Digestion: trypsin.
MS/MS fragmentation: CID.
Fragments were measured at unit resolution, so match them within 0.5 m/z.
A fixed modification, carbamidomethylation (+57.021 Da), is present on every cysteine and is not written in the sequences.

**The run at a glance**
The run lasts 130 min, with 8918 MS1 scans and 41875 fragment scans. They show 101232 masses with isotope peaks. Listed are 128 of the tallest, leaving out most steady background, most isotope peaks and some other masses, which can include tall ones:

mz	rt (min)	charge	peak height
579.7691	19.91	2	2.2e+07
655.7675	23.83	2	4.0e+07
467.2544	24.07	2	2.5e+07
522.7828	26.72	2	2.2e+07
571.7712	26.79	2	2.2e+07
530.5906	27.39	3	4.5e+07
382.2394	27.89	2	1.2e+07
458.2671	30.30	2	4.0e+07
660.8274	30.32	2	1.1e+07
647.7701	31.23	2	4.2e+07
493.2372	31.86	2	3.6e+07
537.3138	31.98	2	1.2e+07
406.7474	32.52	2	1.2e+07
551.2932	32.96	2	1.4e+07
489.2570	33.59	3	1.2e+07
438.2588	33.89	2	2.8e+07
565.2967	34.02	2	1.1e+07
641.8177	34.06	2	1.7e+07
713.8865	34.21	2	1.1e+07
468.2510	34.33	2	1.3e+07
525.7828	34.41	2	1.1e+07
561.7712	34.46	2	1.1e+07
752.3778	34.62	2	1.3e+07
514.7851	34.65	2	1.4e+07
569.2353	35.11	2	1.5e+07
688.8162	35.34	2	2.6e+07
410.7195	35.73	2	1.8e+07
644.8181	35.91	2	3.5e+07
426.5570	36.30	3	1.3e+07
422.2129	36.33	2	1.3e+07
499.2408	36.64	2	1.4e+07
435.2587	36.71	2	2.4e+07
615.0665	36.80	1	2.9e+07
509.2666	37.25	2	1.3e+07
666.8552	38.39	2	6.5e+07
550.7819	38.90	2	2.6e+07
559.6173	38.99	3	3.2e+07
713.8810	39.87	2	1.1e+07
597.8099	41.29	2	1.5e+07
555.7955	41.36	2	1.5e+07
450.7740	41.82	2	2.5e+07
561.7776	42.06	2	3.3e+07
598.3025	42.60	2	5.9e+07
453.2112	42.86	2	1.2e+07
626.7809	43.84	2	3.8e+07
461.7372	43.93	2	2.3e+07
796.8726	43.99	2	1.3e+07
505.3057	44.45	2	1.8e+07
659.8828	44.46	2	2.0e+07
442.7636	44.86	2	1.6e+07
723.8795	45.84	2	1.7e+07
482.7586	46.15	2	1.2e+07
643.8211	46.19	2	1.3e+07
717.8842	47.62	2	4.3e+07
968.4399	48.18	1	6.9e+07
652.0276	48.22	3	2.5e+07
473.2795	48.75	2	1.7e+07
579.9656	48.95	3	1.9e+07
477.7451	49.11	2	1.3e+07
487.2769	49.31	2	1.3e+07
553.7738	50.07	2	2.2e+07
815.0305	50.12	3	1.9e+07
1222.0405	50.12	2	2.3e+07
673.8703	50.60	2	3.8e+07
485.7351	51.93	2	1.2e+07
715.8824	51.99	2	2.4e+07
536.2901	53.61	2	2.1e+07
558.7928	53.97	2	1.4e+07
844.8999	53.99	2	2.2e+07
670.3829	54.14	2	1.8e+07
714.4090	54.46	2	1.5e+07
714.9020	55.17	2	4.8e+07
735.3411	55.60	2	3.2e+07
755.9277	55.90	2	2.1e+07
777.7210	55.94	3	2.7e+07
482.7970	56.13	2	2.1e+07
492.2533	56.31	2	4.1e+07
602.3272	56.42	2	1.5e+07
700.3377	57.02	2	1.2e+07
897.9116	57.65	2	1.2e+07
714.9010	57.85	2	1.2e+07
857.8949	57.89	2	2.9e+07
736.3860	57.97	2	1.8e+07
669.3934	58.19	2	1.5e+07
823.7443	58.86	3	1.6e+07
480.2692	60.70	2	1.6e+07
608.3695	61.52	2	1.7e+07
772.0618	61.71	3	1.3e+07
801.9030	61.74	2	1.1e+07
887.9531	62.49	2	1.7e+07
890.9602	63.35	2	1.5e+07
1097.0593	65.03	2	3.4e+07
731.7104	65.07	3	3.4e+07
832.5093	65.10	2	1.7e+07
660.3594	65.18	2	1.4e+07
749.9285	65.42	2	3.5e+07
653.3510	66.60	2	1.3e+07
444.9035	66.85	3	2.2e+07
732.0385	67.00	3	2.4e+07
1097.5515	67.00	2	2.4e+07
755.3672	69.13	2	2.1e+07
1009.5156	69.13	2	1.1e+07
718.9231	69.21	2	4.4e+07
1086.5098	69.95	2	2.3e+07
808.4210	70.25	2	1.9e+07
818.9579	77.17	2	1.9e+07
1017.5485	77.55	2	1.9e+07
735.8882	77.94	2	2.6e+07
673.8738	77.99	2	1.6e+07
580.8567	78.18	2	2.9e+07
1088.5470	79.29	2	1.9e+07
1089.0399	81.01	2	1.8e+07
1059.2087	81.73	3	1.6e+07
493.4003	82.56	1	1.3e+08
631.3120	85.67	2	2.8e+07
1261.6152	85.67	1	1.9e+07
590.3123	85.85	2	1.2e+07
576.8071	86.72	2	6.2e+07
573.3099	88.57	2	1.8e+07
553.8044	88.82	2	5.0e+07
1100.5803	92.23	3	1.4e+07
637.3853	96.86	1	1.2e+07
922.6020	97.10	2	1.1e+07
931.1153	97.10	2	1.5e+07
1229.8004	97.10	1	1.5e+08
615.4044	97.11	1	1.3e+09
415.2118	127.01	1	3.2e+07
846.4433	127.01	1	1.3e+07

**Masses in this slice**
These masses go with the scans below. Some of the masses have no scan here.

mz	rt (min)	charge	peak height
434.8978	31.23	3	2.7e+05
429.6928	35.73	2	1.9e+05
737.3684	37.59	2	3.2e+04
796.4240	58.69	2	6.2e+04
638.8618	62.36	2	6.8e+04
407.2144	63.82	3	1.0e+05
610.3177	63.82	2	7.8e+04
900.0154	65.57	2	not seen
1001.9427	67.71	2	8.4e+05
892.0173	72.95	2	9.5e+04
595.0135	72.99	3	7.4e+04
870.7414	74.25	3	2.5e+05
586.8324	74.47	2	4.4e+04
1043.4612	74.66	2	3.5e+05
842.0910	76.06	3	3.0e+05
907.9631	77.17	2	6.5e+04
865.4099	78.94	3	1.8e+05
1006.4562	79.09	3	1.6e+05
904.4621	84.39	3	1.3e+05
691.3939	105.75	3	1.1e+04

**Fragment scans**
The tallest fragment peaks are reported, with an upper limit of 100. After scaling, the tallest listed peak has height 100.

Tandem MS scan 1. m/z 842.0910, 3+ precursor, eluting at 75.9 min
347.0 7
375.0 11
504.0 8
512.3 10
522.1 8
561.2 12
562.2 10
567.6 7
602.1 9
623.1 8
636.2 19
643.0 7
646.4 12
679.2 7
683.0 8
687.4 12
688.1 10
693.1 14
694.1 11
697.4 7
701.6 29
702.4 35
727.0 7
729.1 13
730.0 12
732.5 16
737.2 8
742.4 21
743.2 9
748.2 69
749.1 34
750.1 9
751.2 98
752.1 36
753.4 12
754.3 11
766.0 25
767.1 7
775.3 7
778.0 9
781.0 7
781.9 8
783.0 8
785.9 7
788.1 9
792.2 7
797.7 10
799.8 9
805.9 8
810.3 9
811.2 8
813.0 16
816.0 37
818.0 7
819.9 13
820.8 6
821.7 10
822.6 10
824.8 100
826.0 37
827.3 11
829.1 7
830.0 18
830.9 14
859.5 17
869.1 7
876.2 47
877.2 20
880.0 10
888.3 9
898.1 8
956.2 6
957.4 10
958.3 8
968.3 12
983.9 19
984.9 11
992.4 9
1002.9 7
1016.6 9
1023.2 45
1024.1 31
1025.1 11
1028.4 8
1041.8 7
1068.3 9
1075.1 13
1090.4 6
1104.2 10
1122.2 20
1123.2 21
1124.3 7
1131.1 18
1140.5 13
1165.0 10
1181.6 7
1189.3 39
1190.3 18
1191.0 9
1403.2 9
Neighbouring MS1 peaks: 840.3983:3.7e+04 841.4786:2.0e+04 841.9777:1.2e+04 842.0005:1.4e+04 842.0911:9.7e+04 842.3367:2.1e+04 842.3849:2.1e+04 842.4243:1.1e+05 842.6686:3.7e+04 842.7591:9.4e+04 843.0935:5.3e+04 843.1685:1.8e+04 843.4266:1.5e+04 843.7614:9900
Plausible peptides: unassigned

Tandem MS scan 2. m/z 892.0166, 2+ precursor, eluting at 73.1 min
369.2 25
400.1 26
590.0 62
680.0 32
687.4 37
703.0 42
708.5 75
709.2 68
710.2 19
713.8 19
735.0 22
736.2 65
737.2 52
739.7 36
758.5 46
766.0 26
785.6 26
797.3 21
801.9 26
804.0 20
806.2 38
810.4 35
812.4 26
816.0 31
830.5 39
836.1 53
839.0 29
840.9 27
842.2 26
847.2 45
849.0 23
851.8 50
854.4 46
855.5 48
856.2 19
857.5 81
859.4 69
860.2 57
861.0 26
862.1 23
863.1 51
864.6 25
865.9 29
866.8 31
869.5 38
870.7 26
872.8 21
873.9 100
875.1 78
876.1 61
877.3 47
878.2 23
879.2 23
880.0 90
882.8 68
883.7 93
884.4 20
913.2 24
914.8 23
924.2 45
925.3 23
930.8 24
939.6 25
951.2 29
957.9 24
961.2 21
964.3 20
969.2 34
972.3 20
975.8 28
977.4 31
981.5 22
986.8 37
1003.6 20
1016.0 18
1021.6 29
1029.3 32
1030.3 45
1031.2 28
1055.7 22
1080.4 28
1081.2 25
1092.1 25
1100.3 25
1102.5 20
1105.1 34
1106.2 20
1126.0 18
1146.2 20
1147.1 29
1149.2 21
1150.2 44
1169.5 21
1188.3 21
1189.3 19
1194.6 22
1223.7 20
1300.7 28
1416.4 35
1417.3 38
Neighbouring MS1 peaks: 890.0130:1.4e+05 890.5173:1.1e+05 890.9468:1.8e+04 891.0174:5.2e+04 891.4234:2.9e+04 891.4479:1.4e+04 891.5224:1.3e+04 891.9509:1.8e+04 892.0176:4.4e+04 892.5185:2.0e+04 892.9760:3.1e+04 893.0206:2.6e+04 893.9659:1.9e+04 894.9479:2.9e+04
Plausible peptides:
  IVVVGAGSAGLGVLNMAVR: fairly confident
Interpreted peaks: 590.0: y5; 703.0: y6; 859.4: y8; 972.3: y9; 1029.3: y10; 1100.3: y11; 924.2: b11; 981.5: b12; 1080.4: b13; 842.2: y8-NH3; 736.2: y16²⁺ or b9-H2O; 882.8: precursor-H2O²⁺; 925.3: b11 isotope

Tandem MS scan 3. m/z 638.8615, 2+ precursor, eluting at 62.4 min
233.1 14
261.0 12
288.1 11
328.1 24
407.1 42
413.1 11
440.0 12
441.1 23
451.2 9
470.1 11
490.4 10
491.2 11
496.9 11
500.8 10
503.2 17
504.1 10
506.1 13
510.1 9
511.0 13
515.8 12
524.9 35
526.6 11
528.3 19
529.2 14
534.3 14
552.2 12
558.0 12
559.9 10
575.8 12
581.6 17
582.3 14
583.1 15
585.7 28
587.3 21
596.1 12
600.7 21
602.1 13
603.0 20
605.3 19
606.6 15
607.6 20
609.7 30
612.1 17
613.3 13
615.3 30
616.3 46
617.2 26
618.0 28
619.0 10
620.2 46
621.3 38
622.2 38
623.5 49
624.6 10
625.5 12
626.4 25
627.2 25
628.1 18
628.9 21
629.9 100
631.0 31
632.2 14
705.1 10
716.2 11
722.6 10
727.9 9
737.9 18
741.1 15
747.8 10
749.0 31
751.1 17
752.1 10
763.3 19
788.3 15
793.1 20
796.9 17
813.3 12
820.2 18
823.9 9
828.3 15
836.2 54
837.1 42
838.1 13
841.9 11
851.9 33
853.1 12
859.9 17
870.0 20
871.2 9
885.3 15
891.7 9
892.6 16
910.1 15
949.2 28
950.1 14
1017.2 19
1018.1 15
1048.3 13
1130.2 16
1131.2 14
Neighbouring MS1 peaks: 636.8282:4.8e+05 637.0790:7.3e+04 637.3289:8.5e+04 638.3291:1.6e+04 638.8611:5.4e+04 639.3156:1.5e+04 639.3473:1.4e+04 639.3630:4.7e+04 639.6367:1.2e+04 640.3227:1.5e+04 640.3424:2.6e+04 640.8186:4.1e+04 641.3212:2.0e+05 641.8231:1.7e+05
Plausible peptides:
  LDVLSNEVFIK: fairly confident
Interpreted peaks: 407.1: y3; 506.1: y4; 749.0: y6; 836.2: y7; 949.2: y8; 1048.3: y9; 524.9: y9²⁺; 328.1: b3; 441.1: b4; 1017.2: b9; 510.1: b5-H2O; 413.1: a4; 629.9: precursor-H2O²⁺; 950.1: y8 isotope; 1018.1: b9 isotope

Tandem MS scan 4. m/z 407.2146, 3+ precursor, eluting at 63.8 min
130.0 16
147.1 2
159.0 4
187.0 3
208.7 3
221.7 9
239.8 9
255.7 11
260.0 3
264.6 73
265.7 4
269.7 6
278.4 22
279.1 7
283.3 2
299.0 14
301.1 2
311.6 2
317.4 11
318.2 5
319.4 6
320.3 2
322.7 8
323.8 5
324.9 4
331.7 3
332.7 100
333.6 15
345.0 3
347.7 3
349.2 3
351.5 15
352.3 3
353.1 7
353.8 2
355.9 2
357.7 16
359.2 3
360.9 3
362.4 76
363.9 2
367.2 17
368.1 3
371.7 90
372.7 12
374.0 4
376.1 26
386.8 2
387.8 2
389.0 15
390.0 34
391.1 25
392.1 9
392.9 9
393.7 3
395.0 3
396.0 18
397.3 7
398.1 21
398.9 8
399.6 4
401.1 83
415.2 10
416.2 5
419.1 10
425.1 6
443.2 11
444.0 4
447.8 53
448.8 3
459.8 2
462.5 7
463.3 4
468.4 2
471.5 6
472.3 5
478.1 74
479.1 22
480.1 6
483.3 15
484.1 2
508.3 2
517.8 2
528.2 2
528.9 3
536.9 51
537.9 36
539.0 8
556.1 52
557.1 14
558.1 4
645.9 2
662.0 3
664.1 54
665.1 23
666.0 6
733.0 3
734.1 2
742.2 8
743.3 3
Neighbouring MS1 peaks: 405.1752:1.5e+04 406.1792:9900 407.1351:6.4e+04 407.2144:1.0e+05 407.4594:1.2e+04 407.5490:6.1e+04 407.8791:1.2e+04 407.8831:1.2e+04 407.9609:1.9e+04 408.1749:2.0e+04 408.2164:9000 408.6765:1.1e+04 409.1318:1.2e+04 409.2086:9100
Plausible peptides:
  AHFSIWSLMK: confident
Interpreted peaks: 478.1: y4; 239.8: y4²⁺; 664.1: y5; 332.7: y5²⁺; 389.0: y6²⁺; 355.9: b3; 443.2: b4; 556.1: b5; 742.2: b6; 371.7: b6²⁺; 415.2: b7²⁺; 536.9: b9²⁺; 130.0: y1-NH3; 401.1: precursor-H2O³⁺; 159.0: W immonium; 444.0: b4 isotope; 479.1: y4 isotope; 557.1: b5 isotope; 665.1: y5 isotope; 743.3: b6 isotope

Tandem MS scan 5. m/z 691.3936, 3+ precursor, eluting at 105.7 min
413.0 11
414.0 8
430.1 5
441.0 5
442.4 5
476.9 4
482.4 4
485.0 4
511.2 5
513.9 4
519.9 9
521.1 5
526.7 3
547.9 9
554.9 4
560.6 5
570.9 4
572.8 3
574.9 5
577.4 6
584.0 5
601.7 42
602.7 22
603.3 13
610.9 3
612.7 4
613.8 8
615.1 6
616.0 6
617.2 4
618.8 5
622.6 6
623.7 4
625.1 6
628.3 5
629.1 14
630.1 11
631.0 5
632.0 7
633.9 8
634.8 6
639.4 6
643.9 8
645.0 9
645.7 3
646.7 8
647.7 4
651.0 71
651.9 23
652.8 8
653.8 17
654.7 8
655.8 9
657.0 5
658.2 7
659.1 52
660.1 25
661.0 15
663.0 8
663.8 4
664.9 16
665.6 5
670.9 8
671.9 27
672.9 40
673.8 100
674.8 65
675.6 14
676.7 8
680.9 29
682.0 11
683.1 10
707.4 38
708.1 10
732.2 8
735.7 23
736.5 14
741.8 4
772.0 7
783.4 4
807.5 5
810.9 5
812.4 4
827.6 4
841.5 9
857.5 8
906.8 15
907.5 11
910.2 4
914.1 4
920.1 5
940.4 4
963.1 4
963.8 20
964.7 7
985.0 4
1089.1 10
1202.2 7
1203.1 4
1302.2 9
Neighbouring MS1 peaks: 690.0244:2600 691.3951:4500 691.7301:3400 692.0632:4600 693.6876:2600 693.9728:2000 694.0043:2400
Plausible peptides:
  YAVADVLVDAALVLGGDAVLK: fairly confident
Interpreted peaks: 659.1: y7; 670.9: y14²⁺; 732.2: b7; 601.7: b12²⁺; 651.0: b13²⁺; 707.4: b14²⁺; 857.5: b18²⁺; 907.5: b19²⁺; 963.8: b20²⁺; 660.1: y7 isotope

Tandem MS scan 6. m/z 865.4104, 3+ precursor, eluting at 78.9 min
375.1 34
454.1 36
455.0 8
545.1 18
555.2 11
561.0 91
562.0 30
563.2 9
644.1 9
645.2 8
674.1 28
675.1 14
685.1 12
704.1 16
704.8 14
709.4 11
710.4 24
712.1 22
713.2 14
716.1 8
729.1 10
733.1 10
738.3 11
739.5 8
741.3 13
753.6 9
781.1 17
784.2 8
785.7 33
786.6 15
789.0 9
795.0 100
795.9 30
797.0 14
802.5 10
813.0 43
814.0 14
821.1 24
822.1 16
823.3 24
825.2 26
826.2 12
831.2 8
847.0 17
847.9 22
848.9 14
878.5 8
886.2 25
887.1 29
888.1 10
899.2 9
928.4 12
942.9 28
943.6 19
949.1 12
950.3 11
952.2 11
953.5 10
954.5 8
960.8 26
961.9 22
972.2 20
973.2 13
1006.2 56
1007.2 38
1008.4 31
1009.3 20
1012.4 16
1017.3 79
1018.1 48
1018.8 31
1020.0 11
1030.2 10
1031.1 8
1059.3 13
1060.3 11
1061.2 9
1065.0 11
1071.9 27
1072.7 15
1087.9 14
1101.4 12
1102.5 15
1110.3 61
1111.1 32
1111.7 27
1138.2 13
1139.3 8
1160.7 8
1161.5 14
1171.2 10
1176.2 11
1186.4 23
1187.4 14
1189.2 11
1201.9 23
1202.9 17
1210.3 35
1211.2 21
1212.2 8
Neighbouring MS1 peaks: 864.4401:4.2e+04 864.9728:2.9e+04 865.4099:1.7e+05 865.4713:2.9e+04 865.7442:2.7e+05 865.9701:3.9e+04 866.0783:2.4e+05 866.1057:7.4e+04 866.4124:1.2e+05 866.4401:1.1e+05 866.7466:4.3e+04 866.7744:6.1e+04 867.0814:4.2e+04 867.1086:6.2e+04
Plausible peptides:
  YHPDMPAFESDQGIGQFLWTVR: confident
Interpreted peaks: 375.1: y3; 561.0: y4; 674.1: y5; 821.1: y6; 949.1: y7; 1006.2: y8; 710.4: y12²⁺; 753.6: y13²⁺; 644.1: b5; 738.3: b13²⁺; 795.0: b14²⁺; 823.3: b15²⁺; 887.1: b16²⁺; 960.8: b17²⁺; 1017.3: b18²⁺; 1110.3: b19²⁺; 1160.7: b20²⁺; 1210.3: b21²⁺; 785.7: b14-H2O²⁺; 1101.4: y9-H2O or b19-H2O²⁺; 562.0: y4 isotope; 675.1: y5 isotope; 822.1: y6 isotope; 1007.2: y8 isotope

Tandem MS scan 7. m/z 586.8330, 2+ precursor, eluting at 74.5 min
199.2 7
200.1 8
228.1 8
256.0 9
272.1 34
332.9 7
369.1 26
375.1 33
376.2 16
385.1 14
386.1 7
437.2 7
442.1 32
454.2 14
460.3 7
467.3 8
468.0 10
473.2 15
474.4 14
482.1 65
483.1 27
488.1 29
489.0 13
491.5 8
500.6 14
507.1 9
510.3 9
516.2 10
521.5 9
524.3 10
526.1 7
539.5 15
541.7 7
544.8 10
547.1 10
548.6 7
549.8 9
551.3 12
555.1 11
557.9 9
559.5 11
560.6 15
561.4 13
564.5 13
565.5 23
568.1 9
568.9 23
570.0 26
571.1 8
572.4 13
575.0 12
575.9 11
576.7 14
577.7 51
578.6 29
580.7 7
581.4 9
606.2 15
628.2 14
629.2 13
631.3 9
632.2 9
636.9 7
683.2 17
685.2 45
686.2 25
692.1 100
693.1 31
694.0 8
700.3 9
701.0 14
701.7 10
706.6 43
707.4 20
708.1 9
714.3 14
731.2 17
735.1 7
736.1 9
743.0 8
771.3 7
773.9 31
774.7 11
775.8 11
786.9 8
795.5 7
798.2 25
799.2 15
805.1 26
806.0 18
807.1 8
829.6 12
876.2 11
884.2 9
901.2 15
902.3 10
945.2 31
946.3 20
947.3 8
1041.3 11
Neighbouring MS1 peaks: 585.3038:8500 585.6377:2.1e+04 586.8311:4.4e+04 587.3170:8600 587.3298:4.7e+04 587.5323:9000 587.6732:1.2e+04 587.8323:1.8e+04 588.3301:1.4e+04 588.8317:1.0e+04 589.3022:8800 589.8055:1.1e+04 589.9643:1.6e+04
Plausible peptides:
  NLFLGWGLPR: confident
Interpreted peaks: 272.1: y2; 385.1: y3; 442.1: y4; 628.2: y5; 685.2: y6; 798.2: y7; 945.2: y8; 228.1: b2; 375.1: b3; 488.1: b4; 731.2: b6; 771.3: b7-NH3; 460.3: a4; 577.7: precursor-H2O²⁺; 489.0: b4 isotope; 686.2: y6 isotope; 799.2: y7 isotope; 946.3: y8 isotope

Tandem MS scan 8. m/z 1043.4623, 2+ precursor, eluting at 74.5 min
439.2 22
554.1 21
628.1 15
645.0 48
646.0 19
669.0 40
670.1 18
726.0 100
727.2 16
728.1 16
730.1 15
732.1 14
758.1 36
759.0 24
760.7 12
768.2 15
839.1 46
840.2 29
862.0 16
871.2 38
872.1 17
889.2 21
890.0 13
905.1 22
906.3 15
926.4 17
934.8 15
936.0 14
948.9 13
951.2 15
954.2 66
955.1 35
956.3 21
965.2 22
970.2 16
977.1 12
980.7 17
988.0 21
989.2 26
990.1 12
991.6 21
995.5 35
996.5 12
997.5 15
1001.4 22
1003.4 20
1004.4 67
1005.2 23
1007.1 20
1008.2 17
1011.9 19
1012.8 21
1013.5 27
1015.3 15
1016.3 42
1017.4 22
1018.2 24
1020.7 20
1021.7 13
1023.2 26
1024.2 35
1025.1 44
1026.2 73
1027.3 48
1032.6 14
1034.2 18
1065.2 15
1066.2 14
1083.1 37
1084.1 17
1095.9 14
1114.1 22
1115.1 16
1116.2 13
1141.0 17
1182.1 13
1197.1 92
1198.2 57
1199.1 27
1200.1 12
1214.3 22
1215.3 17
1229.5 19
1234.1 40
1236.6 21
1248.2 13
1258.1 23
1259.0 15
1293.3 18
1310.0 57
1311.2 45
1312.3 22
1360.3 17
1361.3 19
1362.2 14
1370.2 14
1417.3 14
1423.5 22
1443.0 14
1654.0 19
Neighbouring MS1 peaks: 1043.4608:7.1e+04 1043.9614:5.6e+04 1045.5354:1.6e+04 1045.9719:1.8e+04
Plausible peptides:
  EFGVDDLLNEDLGN[+0.9840]DYEK: fairly confident
Interpreted peaks: 554.1: y4; 669.0: y5; 726.0: y6; 839.1: y7; 954.2: y8; 1083.1: y9; 1197.1: y10; 1423.5: y12; 889.2: b8; 1003.4: b9; 1360.3: b12; 1065.2: y9-H2O; 1293.3: y11-NH3; 645.0: b6-H2O; 758.1: b7-H2O; 871.2: b8-H2O; 1034.2: precursor-H2O²⁺; 646.0: b6-H2O isotope; 670.1: y5 isotope; 727.2: y6 isotope; 840.2: y7 isotope; 872.1: b8-H2O isotope; 890.0: b8 isotope; 955.1: y8 isotope; 1084.1: y9 isotope; 1198.2: y10 isotope

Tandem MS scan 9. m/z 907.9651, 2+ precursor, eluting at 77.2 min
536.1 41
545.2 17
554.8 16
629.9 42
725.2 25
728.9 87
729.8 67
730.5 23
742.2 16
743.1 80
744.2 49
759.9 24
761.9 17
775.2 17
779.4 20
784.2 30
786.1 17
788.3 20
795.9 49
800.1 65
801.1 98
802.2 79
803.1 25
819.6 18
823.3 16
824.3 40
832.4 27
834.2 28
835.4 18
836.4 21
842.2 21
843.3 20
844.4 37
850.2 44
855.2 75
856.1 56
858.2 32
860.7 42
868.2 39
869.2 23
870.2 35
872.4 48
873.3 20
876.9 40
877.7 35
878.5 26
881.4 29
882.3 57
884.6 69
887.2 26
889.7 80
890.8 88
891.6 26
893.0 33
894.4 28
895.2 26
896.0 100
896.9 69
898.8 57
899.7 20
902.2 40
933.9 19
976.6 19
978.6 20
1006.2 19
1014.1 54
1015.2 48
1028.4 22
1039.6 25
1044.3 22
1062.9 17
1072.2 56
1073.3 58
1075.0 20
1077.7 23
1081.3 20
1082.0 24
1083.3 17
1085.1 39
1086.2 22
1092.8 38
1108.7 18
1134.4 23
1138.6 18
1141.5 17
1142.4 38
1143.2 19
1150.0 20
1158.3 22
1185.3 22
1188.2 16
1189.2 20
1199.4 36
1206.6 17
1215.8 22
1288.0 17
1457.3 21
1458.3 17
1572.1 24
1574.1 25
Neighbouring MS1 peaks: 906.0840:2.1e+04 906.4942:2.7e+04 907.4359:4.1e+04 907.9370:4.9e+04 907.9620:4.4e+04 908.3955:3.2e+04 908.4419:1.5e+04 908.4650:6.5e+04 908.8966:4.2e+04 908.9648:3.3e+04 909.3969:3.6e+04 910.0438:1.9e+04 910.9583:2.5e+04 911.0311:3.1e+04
Plausible peptides:
  [-17.0265]-QQFDQLGLTPEEVISK: leaning
  [-17.0265]-QQFDQIGLTPEEVISK: doubtful
I/L variants: identical fragment masses.
Interpreted peaks (first sequence): 801.1: y7; 902.2: y8; 1072.2: y10; 1185.3: y11; 788.3: y14²⁺; 629.9: b5; 743.1: b6; 800.1: b7; 1014.1: b9; 898.8: precursor-H2O²⁺; 744.2: b6 isotope

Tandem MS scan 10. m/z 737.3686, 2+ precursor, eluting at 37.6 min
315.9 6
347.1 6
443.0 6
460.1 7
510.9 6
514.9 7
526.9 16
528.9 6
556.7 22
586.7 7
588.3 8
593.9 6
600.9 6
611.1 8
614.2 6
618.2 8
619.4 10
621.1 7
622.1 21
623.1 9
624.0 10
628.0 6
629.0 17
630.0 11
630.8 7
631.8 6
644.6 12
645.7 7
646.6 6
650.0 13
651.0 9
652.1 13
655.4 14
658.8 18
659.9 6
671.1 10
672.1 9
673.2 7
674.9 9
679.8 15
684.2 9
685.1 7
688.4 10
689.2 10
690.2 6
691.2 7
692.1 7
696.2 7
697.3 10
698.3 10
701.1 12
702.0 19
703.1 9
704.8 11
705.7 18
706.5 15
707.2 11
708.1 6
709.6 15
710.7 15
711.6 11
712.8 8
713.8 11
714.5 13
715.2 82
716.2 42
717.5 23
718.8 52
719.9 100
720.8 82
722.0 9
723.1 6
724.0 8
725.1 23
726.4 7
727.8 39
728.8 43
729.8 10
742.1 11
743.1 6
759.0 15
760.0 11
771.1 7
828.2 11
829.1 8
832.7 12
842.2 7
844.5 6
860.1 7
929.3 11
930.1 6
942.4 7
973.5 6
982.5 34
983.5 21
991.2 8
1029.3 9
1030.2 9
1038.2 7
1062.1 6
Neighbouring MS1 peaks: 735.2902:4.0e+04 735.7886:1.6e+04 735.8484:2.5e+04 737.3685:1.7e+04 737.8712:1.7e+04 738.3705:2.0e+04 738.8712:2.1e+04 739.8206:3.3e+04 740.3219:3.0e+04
Plausible peptides:
  SGANDSNLPSALATR: confident
Interpreted peaks: 347.1: y3; 618.2: y6; 715.2: y7; 942.4: y9; 728.8: precursor-H2O²⁺; 716.2: y7 isotope

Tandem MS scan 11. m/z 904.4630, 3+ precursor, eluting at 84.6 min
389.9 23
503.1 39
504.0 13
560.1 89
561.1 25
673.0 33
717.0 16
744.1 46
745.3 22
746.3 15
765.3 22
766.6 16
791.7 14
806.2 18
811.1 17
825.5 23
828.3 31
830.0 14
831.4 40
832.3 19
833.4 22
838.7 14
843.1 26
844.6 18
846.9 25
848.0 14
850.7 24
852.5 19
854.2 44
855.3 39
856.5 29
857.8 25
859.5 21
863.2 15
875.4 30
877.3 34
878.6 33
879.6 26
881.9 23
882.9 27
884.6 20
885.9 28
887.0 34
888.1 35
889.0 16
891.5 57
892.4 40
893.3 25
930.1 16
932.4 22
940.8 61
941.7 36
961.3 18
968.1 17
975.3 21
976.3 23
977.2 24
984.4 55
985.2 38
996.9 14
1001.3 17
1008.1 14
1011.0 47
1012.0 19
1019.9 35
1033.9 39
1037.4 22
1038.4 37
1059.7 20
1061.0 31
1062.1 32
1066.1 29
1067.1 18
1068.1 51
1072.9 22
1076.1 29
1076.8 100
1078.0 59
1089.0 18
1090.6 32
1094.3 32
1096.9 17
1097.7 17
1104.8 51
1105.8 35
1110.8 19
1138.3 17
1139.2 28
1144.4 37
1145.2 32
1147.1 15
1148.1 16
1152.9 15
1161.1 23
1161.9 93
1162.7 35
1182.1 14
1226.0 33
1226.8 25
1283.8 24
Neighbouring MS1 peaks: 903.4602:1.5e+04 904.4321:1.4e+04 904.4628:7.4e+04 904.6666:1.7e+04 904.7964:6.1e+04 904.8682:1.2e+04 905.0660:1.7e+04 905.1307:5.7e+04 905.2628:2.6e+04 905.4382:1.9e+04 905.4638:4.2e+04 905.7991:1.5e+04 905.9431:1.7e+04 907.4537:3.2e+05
Plausible peptides:
  TTNLPHMLPSEEAFAAAVSALGIENK: fairly confident
Interpreted peaks: 389.9: y3; 503.1: y4; 560.1: y5; 673.0: y6; 744.1: y7; 831.4: y8; 1001.3: y10; 854.2: y17²⁺; 891.5: b17²⁺; 940.8: b18²⁺; 984.4: b19²⁺; 1019.9: b20²⁺; 1076.8: b21²⁺; 1104.8: b22²⁺; 1161.9: b23²⁺; 1226.0: b24²⁺; 504.0: y4 isotope; 561.1: y5 isotope; 745.3: y7 isotope; 832.3: y8 isotope

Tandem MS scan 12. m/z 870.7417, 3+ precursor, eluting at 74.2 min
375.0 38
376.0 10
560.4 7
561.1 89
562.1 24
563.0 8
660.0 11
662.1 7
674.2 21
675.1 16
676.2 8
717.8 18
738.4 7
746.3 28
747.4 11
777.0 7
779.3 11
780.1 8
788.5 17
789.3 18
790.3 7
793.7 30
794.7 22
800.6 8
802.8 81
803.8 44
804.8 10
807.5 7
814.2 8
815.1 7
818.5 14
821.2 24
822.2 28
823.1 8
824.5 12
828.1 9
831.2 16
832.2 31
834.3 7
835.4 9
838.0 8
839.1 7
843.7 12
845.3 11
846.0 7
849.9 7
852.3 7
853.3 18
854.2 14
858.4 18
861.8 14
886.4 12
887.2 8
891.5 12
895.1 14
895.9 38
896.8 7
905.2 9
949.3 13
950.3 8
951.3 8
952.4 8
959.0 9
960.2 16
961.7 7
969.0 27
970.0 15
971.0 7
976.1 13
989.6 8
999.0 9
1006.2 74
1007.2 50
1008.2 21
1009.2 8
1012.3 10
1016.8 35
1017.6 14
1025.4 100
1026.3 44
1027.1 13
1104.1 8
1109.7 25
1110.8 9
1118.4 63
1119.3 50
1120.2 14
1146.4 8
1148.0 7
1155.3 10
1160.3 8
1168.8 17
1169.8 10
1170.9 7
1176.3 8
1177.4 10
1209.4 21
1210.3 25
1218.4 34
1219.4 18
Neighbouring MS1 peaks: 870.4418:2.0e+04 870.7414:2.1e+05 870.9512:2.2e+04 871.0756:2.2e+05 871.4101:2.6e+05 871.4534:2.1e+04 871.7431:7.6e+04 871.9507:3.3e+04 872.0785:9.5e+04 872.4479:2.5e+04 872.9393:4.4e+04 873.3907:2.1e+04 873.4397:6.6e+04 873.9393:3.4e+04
Against scan 6, the neutral mass is about 15.99 Da heavier. Recurring here: scan 6's y3, y4, y5, y6, y7 and y8. Shifted by that mass, divided by the ion's charge: that scan's b5 to 660.0, b13²⁺ to 746.3, b14²⁺ to 802.8, b15²⁺ to 831.2, b16²⁺ to 895.1.
Plausible peptides:
  YHPDM[+15.9949]PAFESDQGIGQFLWTVR: confident
Interpreted peaks: 375.0: y3; 561.1: y4; 674.2: y5; 821.2: y6; 949.3: y7; 1006.2: y8; 1176.3: y10; 818.5: y14²⁺; 976.1: y17²⁺; 1155.3: y20²⁺; 660.0: b5; 828.1: b7; 1104.1: b9; 717.8: b12²⁺; 746.3: b13²⁺; 802.8: b14²⁺; 831.2: b15²⁺; 895.1: b16²⁺; 969.0: b17²⁺; 1025.4: b18²⁺; 1118.4: b19²⁺; 1168.8: b20²⁺; 1218.4: b21²⁺; 793.7: b14-H2O²⁺; 376.0: y3 isotope; 562.1: y4 isotope; 950.3: y7 isotope; 1007.2: y8 isotope

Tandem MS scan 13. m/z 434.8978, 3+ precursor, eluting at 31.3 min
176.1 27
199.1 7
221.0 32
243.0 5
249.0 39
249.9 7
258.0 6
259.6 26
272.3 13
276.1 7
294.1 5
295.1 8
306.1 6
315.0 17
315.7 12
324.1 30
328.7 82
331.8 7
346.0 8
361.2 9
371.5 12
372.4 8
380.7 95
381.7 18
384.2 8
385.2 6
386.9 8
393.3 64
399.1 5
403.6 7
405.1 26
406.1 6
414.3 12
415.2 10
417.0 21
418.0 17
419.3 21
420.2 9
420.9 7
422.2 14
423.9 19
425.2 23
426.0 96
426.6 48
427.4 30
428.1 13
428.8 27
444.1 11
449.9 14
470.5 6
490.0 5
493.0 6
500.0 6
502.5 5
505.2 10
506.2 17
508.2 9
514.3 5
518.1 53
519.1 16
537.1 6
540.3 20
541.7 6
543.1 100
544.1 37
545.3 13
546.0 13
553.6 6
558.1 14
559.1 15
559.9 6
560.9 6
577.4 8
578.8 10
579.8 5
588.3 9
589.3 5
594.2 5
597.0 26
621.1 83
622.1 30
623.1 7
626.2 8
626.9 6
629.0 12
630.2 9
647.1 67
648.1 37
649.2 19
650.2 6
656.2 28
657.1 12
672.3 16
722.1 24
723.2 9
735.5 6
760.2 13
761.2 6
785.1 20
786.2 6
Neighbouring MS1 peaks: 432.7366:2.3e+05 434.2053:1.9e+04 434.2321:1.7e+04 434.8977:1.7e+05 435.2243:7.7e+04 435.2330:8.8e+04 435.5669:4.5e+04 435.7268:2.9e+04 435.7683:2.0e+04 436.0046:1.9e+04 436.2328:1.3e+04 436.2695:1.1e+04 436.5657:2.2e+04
Plausible peptides:
  KGEEVLEIEEK: confident
Interpreted peaks: 276.1: y2; 405.1: y3; 518.1: y4; 647.1: y5; 324.1: y5²⁺; 380.7: y6²⁺; 559.1: y9²⁺; 315.0: b3; 444.1: b4; 543.1: b5; 272.3: b5²⁺; 656.2: b6; 328.7: b6²⁺; 393.3: b7²⁺; 449.9: b8²⁺; 514.3: b9²⁺; 258.0: y2-H2O; 578.8: b10²⁺ or y10-H2O²⁺; 406.1: y3 isotope; 519.1: y4 isotope; 544.1: b5 isotope; 648.1: y5 isotope; 657.1: b6 isotope

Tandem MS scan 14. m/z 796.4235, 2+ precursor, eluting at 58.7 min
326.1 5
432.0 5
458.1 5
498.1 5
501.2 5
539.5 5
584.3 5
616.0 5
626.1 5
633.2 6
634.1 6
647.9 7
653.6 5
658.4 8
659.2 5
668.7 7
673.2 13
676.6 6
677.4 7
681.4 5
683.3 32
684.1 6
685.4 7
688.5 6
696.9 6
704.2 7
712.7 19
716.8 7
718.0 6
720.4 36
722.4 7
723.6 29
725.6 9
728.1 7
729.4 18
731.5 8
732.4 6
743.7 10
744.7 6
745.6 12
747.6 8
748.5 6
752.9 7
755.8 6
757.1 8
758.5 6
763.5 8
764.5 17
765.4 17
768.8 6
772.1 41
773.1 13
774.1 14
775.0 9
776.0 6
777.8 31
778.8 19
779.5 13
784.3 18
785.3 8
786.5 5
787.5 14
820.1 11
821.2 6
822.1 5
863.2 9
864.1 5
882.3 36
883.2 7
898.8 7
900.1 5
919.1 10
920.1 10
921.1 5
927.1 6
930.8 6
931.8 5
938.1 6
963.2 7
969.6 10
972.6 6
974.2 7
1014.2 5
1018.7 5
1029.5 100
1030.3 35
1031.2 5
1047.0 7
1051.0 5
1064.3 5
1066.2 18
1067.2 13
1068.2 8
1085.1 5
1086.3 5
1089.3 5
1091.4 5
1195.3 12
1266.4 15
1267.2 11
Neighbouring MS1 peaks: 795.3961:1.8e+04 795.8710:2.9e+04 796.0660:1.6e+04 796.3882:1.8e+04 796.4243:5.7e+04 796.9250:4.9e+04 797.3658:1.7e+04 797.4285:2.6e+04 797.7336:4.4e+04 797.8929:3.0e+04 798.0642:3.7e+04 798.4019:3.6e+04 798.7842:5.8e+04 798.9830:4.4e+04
Plausible peptides:
  LLVAEFM[+15.9949]PNETLAK: tentative
Interpreted peaks: 432.0: y4; 772.1: y7; 919.1: y8; 1066.2: y9; 1195.3: y10; 1266.4: y11; 683.3: y12²⁺; 326.1: b3; 673.2: b6; 820.1: b7; 1014.2: b9-NH3; 498.1: a5; 773.1: y7 isotope; 821.2: b7 isotope; 1067.2: y9 isotope

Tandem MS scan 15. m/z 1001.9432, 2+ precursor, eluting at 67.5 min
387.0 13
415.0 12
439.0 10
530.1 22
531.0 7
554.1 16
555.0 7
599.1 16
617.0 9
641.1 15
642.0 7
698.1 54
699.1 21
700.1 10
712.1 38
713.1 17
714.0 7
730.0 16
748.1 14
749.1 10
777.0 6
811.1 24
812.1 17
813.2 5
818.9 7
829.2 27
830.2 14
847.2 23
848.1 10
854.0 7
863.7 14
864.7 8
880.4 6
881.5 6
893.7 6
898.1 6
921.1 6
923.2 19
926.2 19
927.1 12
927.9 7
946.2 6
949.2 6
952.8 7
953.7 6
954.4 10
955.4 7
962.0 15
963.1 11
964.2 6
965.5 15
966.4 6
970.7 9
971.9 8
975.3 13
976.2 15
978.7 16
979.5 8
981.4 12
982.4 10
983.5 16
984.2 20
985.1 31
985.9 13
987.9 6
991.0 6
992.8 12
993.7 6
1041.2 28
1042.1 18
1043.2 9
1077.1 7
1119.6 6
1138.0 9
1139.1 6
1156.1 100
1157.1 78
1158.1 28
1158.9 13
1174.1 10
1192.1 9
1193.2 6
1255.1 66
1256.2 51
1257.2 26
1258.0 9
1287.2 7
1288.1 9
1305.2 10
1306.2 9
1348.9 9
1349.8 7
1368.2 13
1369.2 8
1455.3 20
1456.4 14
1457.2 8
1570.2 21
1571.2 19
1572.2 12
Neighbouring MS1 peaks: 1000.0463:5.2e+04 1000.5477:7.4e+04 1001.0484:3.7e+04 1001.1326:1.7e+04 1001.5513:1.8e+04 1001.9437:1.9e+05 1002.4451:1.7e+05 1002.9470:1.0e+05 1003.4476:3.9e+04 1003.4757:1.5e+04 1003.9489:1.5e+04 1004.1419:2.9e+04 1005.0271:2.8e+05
Plausible peptides:
  EFGVDSLVDDDLGSDYEK: confident
Interpreted peaks: 439.0: y3; 554.1: y4; 641.1: y5; 698.1: y6; 811.1: y7; 926.2: y8; 1041.2: y9; 1156.1: y10; 1255.1: y11; 1455.3: y13; 863.7: y16²⁺; 748.1: b7; 847.2: b8; 1077.1: b10; 1192.1: b11; 415.0: b4-H2O; 530.1: b5-H2O; 617.0: b6-H2O; 730.0: b7-H2O; 829.2: b8-H2O; 992.8: precursor-H2O²⁺; 555.0: y4 isotope; 642.0: y5 isotope; 699.1: y6 isotope; 830.2: b8-H2O isotope; 848.1: b8 isotope; 927.1: y8 isotope; 1042.1: y9 isotope; 1157.1: y10 isotope; 1193.2: b11 isotope; 1256.2: y11 isotope; 1456.4: y13 isotope

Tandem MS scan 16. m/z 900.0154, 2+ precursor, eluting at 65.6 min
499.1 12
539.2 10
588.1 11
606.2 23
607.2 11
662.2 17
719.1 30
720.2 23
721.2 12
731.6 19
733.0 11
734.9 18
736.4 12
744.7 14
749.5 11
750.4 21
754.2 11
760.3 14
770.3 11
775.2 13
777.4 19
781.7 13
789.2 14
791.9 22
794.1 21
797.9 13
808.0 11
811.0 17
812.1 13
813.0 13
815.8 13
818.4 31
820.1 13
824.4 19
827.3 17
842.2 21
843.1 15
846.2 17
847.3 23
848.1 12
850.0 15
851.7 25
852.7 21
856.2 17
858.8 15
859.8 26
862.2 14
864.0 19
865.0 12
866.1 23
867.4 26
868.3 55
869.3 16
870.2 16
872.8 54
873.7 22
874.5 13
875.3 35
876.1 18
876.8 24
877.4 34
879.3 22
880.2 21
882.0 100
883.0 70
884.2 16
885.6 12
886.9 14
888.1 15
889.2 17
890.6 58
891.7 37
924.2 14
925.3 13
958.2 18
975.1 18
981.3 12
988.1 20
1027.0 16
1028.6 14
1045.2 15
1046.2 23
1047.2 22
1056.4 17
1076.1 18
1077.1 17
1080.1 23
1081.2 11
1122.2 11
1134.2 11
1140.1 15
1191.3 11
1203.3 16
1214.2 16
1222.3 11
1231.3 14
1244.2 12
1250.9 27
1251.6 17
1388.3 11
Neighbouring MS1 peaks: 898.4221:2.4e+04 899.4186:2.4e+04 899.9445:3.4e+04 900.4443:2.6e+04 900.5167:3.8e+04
Relative to scan 2, this peptide measures about 16.00 Da heavier. The peaks in common include that scan's b12. Moved by the same mass: scan 2's y5 to 606.2, y6 to 719.1, y8 to 875.3.
Plausible peptides:
  IVVVGAGSAGLGVLNM[+15.9949]AVR: confident
Interpreted peaks: 606.2: y5; 719.1: y6; 818.4: y7; 875.3: y8; 539.2: b6; 981.3: b12; 736.4: b9-H2O; 890.6: precursor-H2O²⁺; 607.2: y5 isotope; 876.1: y8 isotope

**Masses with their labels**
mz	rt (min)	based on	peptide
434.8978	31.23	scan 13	KGEEVLEIEEK
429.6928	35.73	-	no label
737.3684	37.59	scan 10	SGANDSNLPSALATR
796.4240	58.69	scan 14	LLVAEFM[+15.9949]PNETLAK (uncertain)
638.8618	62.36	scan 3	LDVLSNEVFIK
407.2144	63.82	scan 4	AHFSIWSLMK
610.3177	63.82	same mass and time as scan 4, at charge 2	AHFSIWSLMK
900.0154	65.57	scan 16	IVVVGAGSAGLGVLNM[+15.9949]AVR
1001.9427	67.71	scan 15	EFGVDSLVDDDLGSDYEK
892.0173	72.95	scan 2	IVVVGAGSAGLGVLNMAVR
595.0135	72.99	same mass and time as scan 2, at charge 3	IVVVGAGSAGLGVLNMAVR
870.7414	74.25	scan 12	YHPDM[+15.9949]PAFESDQGIGQFLWTVR
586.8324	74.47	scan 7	NLFLGWGLPR
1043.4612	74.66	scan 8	EFGVDDLLNEDLGN[+0.9840]DYEK
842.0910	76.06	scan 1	no label
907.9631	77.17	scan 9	[-17.0265]-QQFDQLGLTPEEVISK (I or L uncertain)
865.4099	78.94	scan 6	YHPDMPAFESDQGIGQFLWTVR
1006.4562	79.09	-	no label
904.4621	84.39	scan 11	TTNLPHMLPSEEAFAAAVSALGIENK
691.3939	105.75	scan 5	YAVADVLVDAALVLGGDAVLK